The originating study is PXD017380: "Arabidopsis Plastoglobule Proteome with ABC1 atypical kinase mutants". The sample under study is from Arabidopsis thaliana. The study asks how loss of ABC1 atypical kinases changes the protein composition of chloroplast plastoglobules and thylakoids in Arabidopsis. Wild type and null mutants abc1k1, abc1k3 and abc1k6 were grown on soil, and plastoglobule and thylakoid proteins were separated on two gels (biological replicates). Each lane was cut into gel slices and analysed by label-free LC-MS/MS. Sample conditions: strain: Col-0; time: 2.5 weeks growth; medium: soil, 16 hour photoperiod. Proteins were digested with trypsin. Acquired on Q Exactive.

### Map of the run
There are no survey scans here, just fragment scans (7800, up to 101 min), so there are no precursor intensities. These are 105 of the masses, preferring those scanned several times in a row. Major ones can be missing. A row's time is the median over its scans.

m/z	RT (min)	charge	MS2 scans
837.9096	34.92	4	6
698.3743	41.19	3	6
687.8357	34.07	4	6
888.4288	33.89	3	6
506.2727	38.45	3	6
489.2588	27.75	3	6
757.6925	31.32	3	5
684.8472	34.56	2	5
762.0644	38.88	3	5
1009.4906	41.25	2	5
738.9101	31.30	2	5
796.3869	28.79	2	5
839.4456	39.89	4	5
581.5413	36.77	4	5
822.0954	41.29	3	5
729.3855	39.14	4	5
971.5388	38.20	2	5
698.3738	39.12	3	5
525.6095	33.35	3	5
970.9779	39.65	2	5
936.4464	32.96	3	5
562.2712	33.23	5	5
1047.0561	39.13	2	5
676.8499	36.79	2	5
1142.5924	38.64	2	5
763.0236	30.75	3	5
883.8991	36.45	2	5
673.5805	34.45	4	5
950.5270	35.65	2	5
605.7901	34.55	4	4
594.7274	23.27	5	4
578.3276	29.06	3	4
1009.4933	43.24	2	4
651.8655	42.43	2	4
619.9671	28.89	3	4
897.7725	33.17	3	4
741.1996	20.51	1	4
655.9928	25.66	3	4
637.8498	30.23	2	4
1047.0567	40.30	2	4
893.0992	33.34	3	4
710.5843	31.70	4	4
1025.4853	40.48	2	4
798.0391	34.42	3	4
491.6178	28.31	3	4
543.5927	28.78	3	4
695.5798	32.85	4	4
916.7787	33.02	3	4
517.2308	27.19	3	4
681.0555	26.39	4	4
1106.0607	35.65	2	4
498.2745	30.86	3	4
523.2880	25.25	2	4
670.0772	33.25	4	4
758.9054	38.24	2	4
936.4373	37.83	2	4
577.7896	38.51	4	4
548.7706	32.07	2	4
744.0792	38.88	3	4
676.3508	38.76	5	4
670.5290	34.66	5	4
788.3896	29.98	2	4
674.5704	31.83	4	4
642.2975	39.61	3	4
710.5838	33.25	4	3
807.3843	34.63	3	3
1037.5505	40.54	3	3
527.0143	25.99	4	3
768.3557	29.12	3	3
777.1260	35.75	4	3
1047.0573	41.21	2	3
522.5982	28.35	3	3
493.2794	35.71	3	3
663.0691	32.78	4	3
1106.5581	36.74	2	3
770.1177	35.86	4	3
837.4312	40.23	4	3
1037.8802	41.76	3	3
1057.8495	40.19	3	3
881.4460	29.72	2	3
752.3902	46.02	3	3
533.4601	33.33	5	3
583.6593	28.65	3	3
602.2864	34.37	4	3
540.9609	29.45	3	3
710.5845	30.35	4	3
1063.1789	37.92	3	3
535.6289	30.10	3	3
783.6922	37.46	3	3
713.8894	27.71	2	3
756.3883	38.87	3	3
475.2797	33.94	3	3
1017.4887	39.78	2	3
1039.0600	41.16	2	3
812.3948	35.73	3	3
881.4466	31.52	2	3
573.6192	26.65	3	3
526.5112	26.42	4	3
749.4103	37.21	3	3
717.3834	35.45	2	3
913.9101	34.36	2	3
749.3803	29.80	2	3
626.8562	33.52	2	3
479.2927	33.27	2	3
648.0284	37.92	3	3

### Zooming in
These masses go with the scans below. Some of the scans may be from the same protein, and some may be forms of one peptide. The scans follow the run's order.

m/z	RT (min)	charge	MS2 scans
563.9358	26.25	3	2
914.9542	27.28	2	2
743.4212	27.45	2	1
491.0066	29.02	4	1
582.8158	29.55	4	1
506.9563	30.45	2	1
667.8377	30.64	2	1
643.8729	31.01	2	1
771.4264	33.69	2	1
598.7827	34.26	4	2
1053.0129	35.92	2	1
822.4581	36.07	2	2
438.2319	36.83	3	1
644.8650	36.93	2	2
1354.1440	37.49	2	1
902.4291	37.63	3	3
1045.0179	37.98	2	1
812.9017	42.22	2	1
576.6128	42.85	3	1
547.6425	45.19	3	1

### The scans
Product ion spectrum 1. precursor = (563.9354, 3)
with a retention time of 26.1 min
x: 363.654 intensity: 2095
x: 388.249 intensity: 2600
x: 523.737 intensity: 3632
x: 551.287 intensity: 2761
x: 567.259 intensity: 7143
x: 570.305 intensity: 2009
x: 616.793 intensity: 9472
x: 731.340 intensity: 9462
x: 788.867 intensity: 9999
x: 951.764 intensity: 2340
Candidate: IDTQVSPEEMNDRR 0.90
Protein: Dihydroxy-acid dehydratase, chloroplastic (DHAD, Q9LIR4)
Fragment ions: y8++ (523.737), y9++ (567.259), y10++ (616.793), y12++ (731.340), y13++ (788.867)

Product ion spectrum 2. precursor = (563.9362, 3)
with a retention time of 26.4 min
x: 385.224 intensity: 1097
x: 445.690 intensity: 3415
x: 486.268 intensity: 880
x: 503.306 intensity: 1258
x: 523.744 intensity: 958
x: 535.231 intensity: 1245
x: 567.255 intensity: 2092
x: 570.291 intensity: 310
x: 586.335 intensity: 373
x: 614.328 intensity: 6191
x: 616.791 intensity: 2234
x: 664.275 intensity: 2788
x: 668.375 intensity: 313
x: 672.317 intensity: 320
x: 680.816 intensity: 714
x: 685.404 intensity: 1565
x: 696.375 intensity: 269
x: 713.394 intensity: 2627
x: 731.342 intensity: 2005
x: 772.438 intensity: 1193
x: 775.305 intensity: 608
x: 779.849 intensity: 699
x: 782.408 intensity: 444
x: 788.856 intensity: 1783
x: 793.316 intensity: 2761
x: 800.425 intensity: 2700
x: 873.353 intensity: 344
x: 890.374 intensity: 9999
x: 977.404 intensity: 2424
Candidate: RIDTQVSPEEMNDR 0.99
Protein: Dihydroxy-acid dehydratase, chloroplastic (DHAD, Q9LIR4)
Fragment ions: b3+ (385.224), y7++ (445.690), b4+ (486.268), y4+ (535.231), a5+ (586.335), b5+ (614.328), y5+ (664.275), a6+ (685.404), b6-NH3+ (696.375), b6+ (713.394), a7+ (772.438), y6-H2O+ (775.305), y6+ (793.316), b7+ (800.425), y7-NH3+ (873.353), y7+ (890.374), y8+ (977.404)

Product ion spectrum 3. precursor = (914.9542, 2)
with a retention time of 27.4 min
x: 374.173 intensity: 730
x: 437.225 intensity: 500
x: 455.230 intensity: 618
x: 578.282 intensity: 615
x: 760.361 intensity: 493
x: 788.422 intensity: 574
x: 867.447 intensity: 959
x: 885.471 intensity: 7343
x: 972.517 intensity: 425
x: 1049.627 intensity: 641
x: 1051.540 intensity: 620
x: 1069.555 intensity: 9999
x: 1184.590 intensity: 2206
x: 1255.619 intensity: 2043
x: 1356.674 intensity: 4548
Candidate: SAQSVTADPSPPITDTNK 0.99
Protein: Dihydroxy-acid dehydratase, chloroplastic (DHAD, Q9LIR4)
Fragment ions: b4+ (374.173), b5-H2O+ (455.230), y5+ (578.282), b8+ (760.361), y7+ (788.422), y8-H2O+ (867.447), y8+ (885.471), y9+ (972.517), y10-H2O+ (1051.540), y10+ (1069.555), y11+ (1184.590), y12+ (1255.619), y13+ (1356.674)

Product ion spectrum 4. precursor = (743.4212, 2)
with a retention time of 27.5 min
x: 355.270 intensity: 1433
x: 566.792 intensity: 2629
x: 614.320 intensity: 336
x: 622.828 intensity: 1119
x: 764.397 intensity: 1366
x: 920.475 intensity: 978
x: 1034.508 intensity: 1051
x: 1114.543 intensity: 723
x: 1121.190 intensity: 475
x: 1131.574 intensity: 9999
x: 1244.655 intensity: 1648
Candidate: LKLPNGVTTSAQTR 0.90
Protein: Ferredoxin--nitrite reductase, chloroplastic (NIR1, Q39161)
Fragment ions: b3+ (355.270), y12-NH3++ (614.320), y12++ (622.828), y7+ (764.397), y9+ (920.475), y10+ (1034.508), y11-NH3+ (1114.543), y11+ (1131.574), y12+ (1244.655)

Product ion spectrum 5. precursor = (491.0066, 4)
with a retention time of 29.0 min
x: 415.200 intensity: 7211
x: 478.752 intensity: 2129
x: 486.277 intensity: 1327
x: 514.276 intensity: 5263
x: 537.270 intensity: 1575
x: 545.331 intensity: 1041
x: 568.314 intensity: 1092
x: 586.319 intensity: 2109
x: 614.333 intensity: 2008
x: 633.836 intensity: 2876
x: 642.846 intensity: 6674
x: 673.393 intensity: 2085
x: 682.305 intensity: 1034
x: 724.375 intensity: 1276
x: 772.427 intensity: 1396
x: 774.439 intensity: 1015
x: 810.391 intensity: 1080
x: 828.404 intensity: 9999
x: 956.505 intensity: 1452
Candidate: P[Oxidation]GIMVYGGTIKPGHFQDK 0.65; or PGIM[Oxidation]VYGGTIKPGHFQDK 0.25
Too few site-determining ions to place the modification firmly.
Protein: Dihydroxy-acid dehydratase, chloroplastic (DHAD, Q9LIR4)
Fragment ions (first sequence): b4+ (415.200), y8++ (478.752), a5+ (486.277), b5+ (514.276), y4+ (537.270), y11++ (614.333), y12-H2O++ (633.836), y12++ (642.846), y13++ (724.375), y7-H2O+ (810.391), y7+ (828.404), y8+ (956.505)

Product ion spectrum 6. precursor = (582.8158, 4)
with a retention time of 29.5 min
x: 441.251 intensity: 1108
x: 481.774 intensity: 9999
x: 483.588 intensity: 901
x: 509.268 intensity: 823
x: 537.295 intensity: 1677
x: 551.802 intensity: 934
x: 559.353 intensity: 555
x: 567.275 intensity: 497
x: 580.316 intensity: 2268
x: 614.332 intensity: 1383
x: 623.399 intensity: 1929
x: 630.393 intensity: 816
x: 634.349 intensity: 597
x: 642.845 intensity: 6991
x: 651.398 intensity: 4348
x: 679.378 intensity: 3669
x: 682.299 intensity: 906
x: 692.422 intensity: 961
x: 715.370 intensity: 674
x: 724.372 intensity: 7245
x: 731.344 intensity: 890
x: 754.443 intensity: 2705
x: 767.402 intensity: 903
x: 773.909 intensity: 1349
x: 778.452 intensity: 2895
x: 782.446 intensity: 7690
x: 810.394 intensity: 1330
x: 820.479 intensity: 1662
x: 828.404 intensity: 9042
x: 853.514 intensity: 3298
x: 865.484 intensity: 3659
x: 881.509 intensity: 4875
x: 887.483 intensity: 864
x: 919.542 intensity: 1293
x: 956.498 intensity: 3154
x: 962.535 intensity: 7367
Candidate: LNRPGIMVYGGTIKPGHFQDK 0.90
Protein: Dihydroxy-acid dehydratase, chloroplastic (DHAD, Q9LIR4)
Fragment ions: b8++ (441.251), y11++ (614.332), a6+ (623.399), y12++ (642.845), b6+ (651.398), internal PGHFQD (682.299), y13-H2O++ (715.370), y13++ (724.372), y6+ (731.344), a7+ (754.443), y14++ (773.909), b7+ (782.446), y7-H2O+ (810.394), y7+ (828.404), a8+ (853.514), b8+ (881.509), b17-H2O++ (887.483), y8+ (956.498)
Likely also present: TTPSVVAFNTK, 2+, precursor 582.82. Ions: y5+ (580.316), y6+ (679.378), y7+ (778.452), y8+ (865.484), y9+ (962.535)

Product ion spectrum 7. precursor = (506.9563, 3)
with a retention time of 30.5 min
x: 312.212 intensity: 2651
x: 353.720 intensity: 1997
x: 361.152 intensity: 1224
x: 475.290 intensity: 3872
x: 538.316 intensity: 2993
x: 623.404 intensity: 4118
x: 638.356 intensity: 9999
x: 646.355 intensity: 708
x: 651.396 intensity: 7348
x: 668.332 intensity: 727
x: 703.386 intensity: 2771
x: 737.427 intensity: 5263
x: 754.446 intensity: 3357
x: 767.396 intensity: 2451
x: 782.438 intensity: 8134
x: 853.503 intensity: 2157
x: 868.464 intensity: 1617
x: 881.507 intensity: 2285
Compared with scan 6, the neutral mass is about 809.39 Da lighter. Shared peaks include scan 6's b6+, b7+ and b8+.
Candidate: LNRPGIMVYGGTIK 0.99
Protein: Dihydroxy-acid dehydratase, chloroplastic (DHAD, Q9LIR4)
Fragment ions: y5+ (475.290), b5+ (538.316), a6+ (623.404), y6+ (638.356), b6+ (651.396), y13++ (703.386), y7+ (737.427), a7+ (754.446), b7+ (782.438), y8+ (868.464), b8+ (881.507)

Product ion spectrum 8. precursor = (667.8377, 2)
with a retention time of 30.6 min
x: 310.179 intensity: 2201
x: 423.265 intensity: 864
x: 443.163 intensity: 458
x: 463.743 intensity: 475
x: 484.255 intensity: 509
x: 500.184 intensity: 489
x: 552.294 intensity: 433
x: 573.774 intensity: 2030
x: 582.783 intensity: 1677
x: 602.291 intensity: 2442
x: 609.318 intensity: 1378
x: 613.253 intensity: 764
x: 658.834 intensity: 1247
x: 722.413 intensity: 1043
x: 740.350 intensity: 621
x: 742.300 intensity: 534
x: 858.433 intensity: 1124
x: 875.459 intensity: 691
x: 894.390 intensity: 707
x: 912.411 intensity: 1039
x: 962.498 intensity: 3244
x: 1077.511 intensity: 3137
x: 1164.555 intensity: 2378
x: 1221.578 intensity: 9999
Candidate: IGSDSH[Oxidation]IGEIYK 0.90
Protein: Ferredoxin--nitrite reductase, chloroplastic (NIR1, Q39161)
Fragment ions: y2+ (310.179), y3+ (423.265), y4+ (552.294), y10-H2O++ (573.774), y10++ (582.783), y11-H2O++ (602.291), y5+ (609.318), b6+ (613.253), parent-H2O++ (658.834), y6+ (722.413), y7-NH3+ (858.433), y7+ (875.459), b9-H2O+ (894.390), b9+ (912.411), y8+ (962.498), y9+ (1077.511), y10+ (1164.555), y11+ (1221.578)

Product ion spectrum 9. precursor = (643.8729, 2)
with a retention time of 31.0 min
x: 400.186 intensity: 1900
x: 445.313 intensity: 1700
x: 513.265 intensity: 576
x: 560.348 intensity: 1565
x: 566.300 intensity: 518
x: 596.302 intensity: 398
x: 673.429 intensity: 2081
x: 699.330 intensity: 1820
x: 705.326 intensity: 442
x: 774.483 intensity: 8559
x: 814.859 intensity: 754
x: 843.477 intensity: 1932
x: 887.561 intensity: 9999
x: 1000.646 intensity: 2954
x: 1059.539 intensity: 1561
Candidate: NGDIITIDIGKK 0.99
Protein: Dihydroxy-acid dehydratase, chloroplastic (DHAD, Q9LIR4)
Fragment ions: b4+ (400.186), y4+ (445.313), b5+ (513.265), y5+ (560.348), b6-H2O+ (596.302), y6+ (673.429), y7+ (774.483), y8+ (887.561), y9+ (1000.646)

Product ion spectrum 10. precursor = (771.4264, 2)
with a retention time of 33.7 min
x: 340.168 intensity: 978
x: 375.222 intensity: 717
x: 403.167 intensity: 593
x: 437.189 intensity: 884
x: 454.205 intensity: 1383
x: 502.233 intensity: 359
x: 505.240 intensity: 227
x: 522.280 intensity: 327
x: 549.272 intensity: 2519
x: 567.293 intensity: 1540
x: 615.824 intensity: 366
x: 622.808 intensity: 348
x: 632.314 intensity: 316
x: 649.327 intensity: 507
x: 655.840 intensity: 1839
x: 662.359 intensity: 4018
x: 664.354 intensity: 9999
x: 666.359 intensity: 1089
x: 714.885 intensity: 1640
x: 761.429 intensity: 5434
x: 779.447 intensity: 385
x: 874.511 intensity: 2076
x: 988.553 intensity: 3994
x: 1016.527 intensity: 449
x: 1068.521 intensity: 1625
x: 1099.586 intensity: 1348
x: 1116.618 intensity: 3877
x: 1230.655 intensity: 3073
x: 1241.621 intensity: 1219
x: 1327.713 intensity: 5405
Candidate: ITPNQNIVLC[Propionamide]DIK 0.90
Protein: Assimilatory sulfite reductase (ferredoxin), chloroplastic (SIR, Q9LZ66)
Fragment ions: y3+ (375.222), internal LC[Propionamide]D (403.167), internal PNQN (454.205), internal VLC[Propionamide]D (502.233), y4+ (549.272), internal PNQNI (567.293), y10++ (615.824), y11-NH3++ (655.840), y5+ (662.359), y11++ (664.354), internal PNQNIV (666.359), y12++ (714.885), y6+ (761.429), y7+ (874.511), y8+ (988.553), y9-NH3+ (1099.586), y9+ (1116.618), y10+ (1230.655), y11+ (1327.713)

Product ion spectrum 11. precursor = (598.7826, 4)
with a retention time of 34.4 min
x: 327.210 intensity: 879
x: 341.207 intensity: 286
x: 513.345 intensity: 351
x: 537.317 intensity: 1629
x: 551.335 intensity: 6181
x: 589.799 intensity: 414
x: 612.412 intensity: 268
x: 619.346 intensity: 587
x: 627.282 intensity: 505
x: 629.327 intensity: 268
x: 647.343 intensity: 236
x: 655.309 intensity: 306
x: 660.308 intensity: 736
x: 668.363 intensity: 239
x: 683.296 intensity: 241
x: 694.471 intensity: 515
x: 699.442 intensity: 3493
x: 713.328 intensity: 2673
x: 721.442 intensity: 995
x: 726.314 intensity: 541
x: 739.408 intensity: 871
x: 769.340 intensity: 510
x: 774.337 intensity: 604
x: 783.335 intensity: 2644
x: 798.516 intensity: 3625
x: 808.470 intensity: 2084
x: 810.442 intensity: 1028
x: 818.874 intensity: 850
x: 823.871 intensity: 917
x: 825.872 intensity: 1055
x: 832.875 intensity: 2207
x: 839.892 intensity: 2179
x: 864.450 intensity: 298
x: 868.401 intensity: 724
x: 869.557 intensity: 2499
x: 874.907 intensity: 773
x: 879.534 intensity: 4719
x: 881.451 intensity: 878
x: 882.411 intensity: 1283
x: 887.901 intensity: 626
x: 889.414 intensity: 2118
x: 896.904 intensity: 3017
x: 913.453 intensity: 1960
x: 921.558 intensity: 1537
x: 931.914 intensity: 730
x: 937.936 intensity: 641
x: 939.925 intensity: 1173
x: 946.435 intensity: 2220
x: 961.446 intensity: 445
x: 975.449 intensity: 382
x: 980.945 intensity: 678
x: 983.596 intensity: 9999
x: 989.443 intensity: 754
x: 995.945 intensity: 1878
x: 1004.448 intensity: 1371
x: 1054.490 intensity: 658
Candidate: unknown

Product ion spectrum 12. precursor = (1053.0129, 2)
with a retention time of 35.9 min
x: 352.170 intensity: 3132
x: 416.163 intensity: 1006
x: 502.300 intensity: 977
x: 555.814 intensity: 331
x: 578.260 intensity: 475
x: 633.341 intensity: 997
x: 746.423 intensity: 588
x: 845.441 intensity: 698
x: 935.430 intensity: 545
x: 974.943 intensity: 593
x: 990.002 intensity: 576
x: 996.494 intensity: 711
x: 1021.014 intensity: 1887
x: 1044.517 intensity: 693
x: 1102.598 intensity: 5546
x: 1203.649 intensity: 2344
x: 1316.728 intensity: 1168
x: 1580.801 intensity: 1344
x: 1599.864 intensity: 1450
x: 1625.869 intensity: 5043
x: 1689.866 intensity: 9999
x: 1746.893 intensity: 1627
Candidate: GGPGM[Oxidation]PEM[Oxidation]LTPTSAIMGAGLGK 0.90
Protein: Dihydroxy-acid dehydratase, chloroplastic (DHAD, Q9LIR4)
Fragment ions: b5+ (416.163), y6+ (502.300), b7-CH4SO+ (578.260), y7+ (633.341), y8+ (746.423), y17++ (845.441), parent-CH4SO++ (1021.014), y12+ (1102.598), y13+ (1203.649), y14+ (1316.728), y17-CH4SO+ (1625.869), y17+ (1689.866)

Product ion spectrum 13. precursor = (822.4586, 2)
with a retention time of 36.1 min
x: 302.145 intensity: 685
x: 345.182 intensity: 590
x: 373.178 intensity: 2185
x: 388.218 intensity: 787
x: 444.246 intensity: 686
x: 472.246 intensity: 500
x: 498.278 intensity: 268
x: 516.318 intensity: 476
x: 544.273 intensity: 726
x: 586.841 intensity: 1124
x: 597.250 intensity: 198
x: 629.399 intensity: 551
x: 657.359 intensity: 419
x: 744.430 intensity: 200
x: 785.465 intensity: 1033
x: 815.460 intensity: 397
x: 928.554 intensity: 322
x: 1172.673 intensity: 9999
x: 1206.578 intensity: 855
Candidate: VSDAVPFLADLKPSGK 0.99
Protein: Dihydroxy-acid dehydratase, chloroplastic (DHAD, Q9LIR4)
Fragment ions: a4+ (345.182), b4+ (373.178), y4+ (388.218), a5+ (444.246), b5+ (472.246), y5+ (516.318), y11++ (586.841), y6+ (629.399), y7+ (744.430), y8+ (815.460), y9+ (928.554), y11+ (1172.673)

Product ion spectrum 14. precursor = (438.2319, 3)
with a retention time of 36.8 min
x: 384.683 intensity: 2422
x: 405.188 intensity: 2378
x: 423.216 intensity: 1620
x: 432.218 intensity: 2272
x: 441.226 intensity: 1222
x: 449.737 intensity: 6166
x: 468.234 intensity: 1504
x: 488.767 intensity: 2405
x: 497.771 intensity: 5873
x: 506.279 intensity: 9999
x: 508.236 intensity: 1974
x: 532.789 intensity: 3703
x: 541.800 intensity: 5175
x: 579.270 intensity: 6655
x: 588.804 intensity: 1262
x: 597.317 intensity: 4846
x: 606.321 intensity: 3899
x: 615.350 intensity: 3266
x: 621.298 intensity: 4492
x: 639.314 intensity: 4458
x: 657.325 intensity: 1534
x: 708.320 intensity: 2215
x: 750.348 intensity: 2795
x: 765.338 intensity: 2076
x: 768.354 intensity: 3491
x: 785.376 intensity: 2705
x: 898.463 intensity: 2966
Candidate: TEALLQEPFLK with an aluminium ion in place of three protons (+23.958 Da); the site is not settled 0.90
Protein: Ferredoxin--nitrite reductase, chloroplastic (NIR1, Q39161)
Fragment ions: y6-NH3++ (384.683), parent-H2O+++ (432.218), y7-NH3++ (441.226), y7++ (449.737), y8-NH3++ (497.771), y8++ (506.279), internal LLQE[Cation:Al] (508.236), y9-H2O++ (532.789), y9++ (541.800), y10-H2O++ (597.317), y10++ (606.321), y5-H2O+ (639.314), y5+ (657.325), y6-NH3+ (768.354), y6+ (785.376), y7+ (898.463)

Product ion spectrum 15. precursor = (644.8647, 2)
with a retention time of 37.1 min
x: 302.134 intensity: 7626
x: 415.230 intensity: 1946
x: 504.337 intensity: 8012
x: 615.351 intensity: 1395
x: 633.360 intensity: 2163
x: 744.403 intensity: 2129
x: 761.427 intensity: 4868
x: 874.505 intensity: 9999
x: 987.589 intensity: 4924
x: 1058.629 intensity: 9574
Against scan 14, this peptide measures about 23.96 Da lighter. Moved by the same mass: that scan's y5+ to 633.360, y6+ to 761.427, y7+ to 874.505.
Candidate: TEALLQEPFLK 0.99
Protein: Ferredoxin--nitrite reductase, chloroplastic (NIR1, Q39161)
Fragment ions: b3+ (302.134), y5-H2O+ (615.351), y5+ (633.360), y6-NH3+ (744.403), y6+ (761.427), y7+ (874.505), y8+ (987.589), y9+ (1058.629)

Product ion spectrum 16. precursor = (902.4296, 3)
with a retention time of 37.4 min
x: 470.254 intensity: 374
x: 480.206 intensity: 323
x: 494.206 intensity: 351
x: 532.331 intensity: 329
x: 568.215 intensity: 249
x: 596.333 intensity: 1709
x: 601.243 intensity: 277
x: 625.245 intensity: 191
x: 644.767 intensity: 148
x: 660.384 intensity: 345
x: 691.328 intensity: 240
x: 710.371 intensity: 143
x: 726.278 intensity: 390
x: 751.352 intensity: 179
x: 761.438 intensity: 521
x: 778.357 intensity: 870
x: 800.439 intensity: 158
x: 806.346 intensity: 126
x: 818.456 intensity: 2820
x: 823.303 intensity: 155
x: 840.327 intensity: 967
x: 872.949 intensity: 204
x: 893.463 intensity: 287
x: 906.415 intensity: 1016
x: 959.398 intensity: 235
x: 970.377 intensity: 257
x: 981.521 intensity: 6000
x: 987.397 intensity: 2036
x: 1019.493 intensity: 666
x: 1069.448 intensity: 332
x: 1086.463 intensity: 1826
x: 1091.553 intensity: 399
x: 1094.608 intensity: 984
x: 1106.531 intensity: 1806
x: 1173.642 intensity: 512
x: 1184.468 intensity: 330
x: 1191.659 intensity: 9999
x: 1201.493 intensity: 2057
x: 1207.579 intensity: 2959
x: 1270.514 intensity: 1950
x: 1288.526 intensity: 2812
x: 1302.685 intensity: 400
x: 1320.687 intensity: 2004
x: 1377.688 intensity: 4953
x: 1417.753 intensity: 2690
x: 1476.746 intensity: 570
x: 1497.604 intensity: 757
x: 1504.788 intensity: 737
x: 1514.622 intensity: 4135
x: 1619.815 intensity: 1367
Candidate: NDNSHGTNFVDSPEPIYGTQFLPR 0.99
Protein: Assimilatory sulfite reductase (ferredoxin), chloroplastic (SIR, Q9LZ66)
Fragment ions: b9++ (494.206), y4+ (532.331), b5+ (568.215), y10++ (596.333), b12++ (644.767), y5+ (660.384), b7+ (726.278), y6+ (761.438), y7-H2O+ (800.439), b15++ (806.346), y7+ (818.456), b8-NH3+ (823.303), b8+ (840.327), a9+ (959.398), b9-NH3+ (970.377), y8+ (981.521), b9+ (987.397), b10-NH3+ (1069.448), b10+ (1086.463), y9+ (1094.608), y10-H2O+ (1173.642), b11-NH3+ (1184.468), y10+ (1191.659), b11+ (1201.493), b12-H2O+ (1270.514), b12+ (1288.526), y11-H2O+ (1302.685), y12+ (1417.753), b14-NH3+ (1497.604), y13+ (1504.788), b14+ (1514.622), y14+ (1619.815)
Likely also present: GLASVGLTSLQSGMDNVR, 2+, precursor 902.97. Ions: y6+ (691.328), y7+ (778.357), y8+ (906.415), y9+ (1019.493), y10+ (1106.531), y11+ (1207.579), y13+ (1377.688), y14+ (1476.746)

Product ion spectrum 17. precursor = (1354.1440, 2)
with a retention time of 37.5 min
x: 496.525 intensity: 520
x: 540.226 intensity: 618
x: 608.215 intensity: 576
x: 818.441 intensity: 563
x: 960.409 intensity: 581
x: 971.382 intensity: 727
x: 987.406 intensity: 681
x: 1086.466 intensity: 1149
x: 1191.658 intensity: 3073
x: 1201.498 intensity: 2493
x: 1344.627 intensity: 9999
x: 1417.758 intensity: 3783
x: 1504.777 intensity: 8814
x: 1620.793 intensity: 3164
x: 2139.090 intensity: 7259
Candidate: NDNSHGTNFVDSPEPIYGTQFLPR with an M+2 precursor 0.90
Protein: Assimilatory sulfite reductase (ferredoxin), chloroplastic (SIR, Q9LZ66)
Fragment ions: b6-NH3+ (608.215), y7+ (818.441), b9+ (987.406), b10+ (1086.466), y10+ (1191.658), b11+ (1201.498), parent-NH3++ (1344.627), y12+ (1417.758), y13+ (1504.777)

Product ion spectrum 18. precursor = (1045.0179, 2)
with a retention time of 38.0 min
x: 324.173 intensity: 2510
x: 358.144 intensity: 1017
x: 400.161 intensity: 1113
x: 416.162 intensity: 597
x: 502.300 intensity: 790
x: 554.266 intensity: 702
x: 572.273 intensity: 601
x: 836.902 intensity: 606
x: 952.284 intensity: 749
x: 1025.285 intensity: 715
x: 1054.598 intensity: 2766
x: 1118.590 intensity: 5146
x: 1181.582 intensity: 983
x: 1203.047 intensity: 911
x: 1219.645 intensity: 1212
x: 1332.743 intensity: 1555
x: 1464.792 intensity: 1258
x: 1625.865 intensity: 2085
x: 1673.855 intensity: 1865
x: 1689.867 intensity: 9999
Candidate: GGPGMPEMLTPTSAIM[Oxidation]GAGLGK 0.60
Protein: Dihydroxy-acid dehydratase, chloroplastic (DHAD, Q9LIR4), if the peptide is right
Fragment ions: internal MPE (358.144), b5+ (400.161), y6+ (502.300), y12-CH4SO+ (1054.598), y12+ (1118.590), y13+ (1219.645), y14+ (1332.743), y17-CH4SO+ (1625.865), y17+ (1689.867)

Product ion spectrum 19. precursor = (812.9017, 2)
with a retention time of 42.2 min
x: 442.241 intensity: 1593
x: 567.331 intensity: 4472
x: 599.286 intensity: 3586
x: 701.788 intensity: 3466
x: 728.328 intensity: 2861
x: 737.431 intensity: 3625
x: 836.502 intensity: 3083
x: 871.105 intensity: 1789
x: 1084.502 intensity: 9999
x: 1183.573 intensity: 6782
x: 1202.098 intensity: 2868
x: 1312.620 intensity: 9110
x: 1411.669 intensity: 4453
Candidate: VNVEVDQIESW[Dioxidation]FK 0.85
Protein: Protein disulfide isomerase-like 1-2 (PDIL1-2, Q9SRG3)
Fragment ions: y4+ (599.286), y5+ (728.328), y8+ (1084.502), y9+ (1183.573), y10+ (1312.620), y11+ (1411.669)

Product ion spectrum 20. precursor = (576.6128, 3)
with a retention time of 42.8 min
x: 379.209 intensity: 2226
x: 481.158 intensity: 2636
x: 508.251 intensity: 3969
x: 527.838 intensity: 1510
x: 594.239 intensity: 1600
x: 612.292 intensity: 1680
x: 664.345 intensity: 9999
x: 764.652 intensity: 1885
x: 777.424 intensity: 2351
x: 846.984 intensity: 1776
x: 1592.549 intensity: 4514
Candidate: M[Oxidation]M[Oxidation]WLIDELGVEGFR 0.90
Protein: Ferredoxin--nitrite reductase, chloroplastic (NIR1, Q39161)
Fragment ions: y3+ (379.209), b3+ (481.158), y4+ (508.251), b4+ (594.239), y6+ (664.345), y7+ (777.424)

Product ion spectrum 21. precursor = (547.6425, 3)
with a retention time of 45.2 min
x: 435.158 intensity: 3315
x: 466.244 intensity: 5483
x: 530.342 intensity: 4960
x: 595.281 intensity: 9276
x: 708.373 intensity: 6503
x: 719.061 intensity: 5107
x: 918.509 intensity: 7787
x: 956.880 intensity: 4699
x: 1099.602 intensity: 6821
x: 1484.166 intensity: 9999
Candidate: VYTVFLPLIEGSFR 0.90
Protein: Probable galactinol--sucrose galactosyltransferase 6 (RFS6, Q8RX87)
Fragment ions: y4+ (466.244), y5+ (595.281), y6+ (708.373), y8+ (918.509)

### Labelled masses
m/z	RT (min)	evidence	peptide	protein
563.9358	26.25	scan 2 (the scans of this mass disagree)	RIDTQVSPEEMNDR	DHAD
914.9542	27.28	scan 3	SAQSVTADPSPPITDTNK	DHAD
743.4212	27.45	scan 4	LKLPNGVTTSAQTR	NIR1
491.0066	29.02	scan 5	P[Oxidation]GIMVYGGTIKPGHFQDK (site uncertain)	DHAD
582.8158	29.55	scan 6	LNRPGIMVYGGTIKPGHFQDK	DHAD
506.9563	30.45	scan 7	LNRPGIMVYGGTIK	DHAD
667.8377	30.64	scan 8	IGSDSH[Oxidation]IGEIYK	NIR1
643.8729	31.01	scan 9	NGDIITIDIGKK	DHAD
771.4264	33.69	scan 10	ITPNQNIVLC[Propionamide]DIK	SIR
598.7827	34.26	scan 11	unassigned	-
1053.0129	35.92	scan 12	GGPGM[Oxidation]PEM[Oxidation]LTPTSAIMGAGLGK	DHAD
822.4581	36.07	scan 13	VSDAVPFLADLKPSGK	DHAD
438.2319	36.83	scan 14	TEALLQEPFLK + an aluminium ion in place of three protons (+23.958 Da) (site open)	NIR1
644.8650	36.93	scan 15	TEALLQEPFLK	NIR1
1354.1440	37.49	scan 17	NDNSHGTNFVDSPEPIYGTQFLPR with an M+2 precursor	SIR
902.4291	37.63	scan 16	NDNSHGTNFVDSPEPIYGTQFLPR	SIR
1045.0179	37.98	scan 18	GGPGMPEMLTPTSAIM[Oxidation]GAGLGK (uncertain)	DHAD, if the peptide is right
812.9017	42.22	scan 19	VNVEVDQIESW[Dioxidation]FK	PDIL1-2
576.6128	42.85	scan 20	M[Oxidation]M[Oxidation]WLIDELGVEGFR	NIR1
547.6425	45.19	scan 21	VYTVFLPLIEGSFR	RFS6

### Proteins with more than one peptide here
- Scans 1, 2, 3, 5, 6, 7, 9, 12 and 13: 9 peptides of Dihydroxy-acid dehydratase, chloroplastic (DHAD, Q9LIR4). These scans cover residues 35-52, 187-207, 347-362, 491-512 and 549-575 of its 608 residues. Scan 18 may belong here too.
- Scans 4, 8, 14, 15 and 20: 4 peptides of Ferredoxin--nitrite reductase, chloroplastic (NIR1, Q39161). These scans cover residues 133-146, 333-346, 437-447 and 543-554 of its 586 residues.
- Scans 10, 16 and 17: 2 peptides of Assimilatory sulfite reductase (ferredoxin), chloroplastic (SIR, Q9LZ66). These scans cover residues 261-284 and 459-471 of its 642 residues.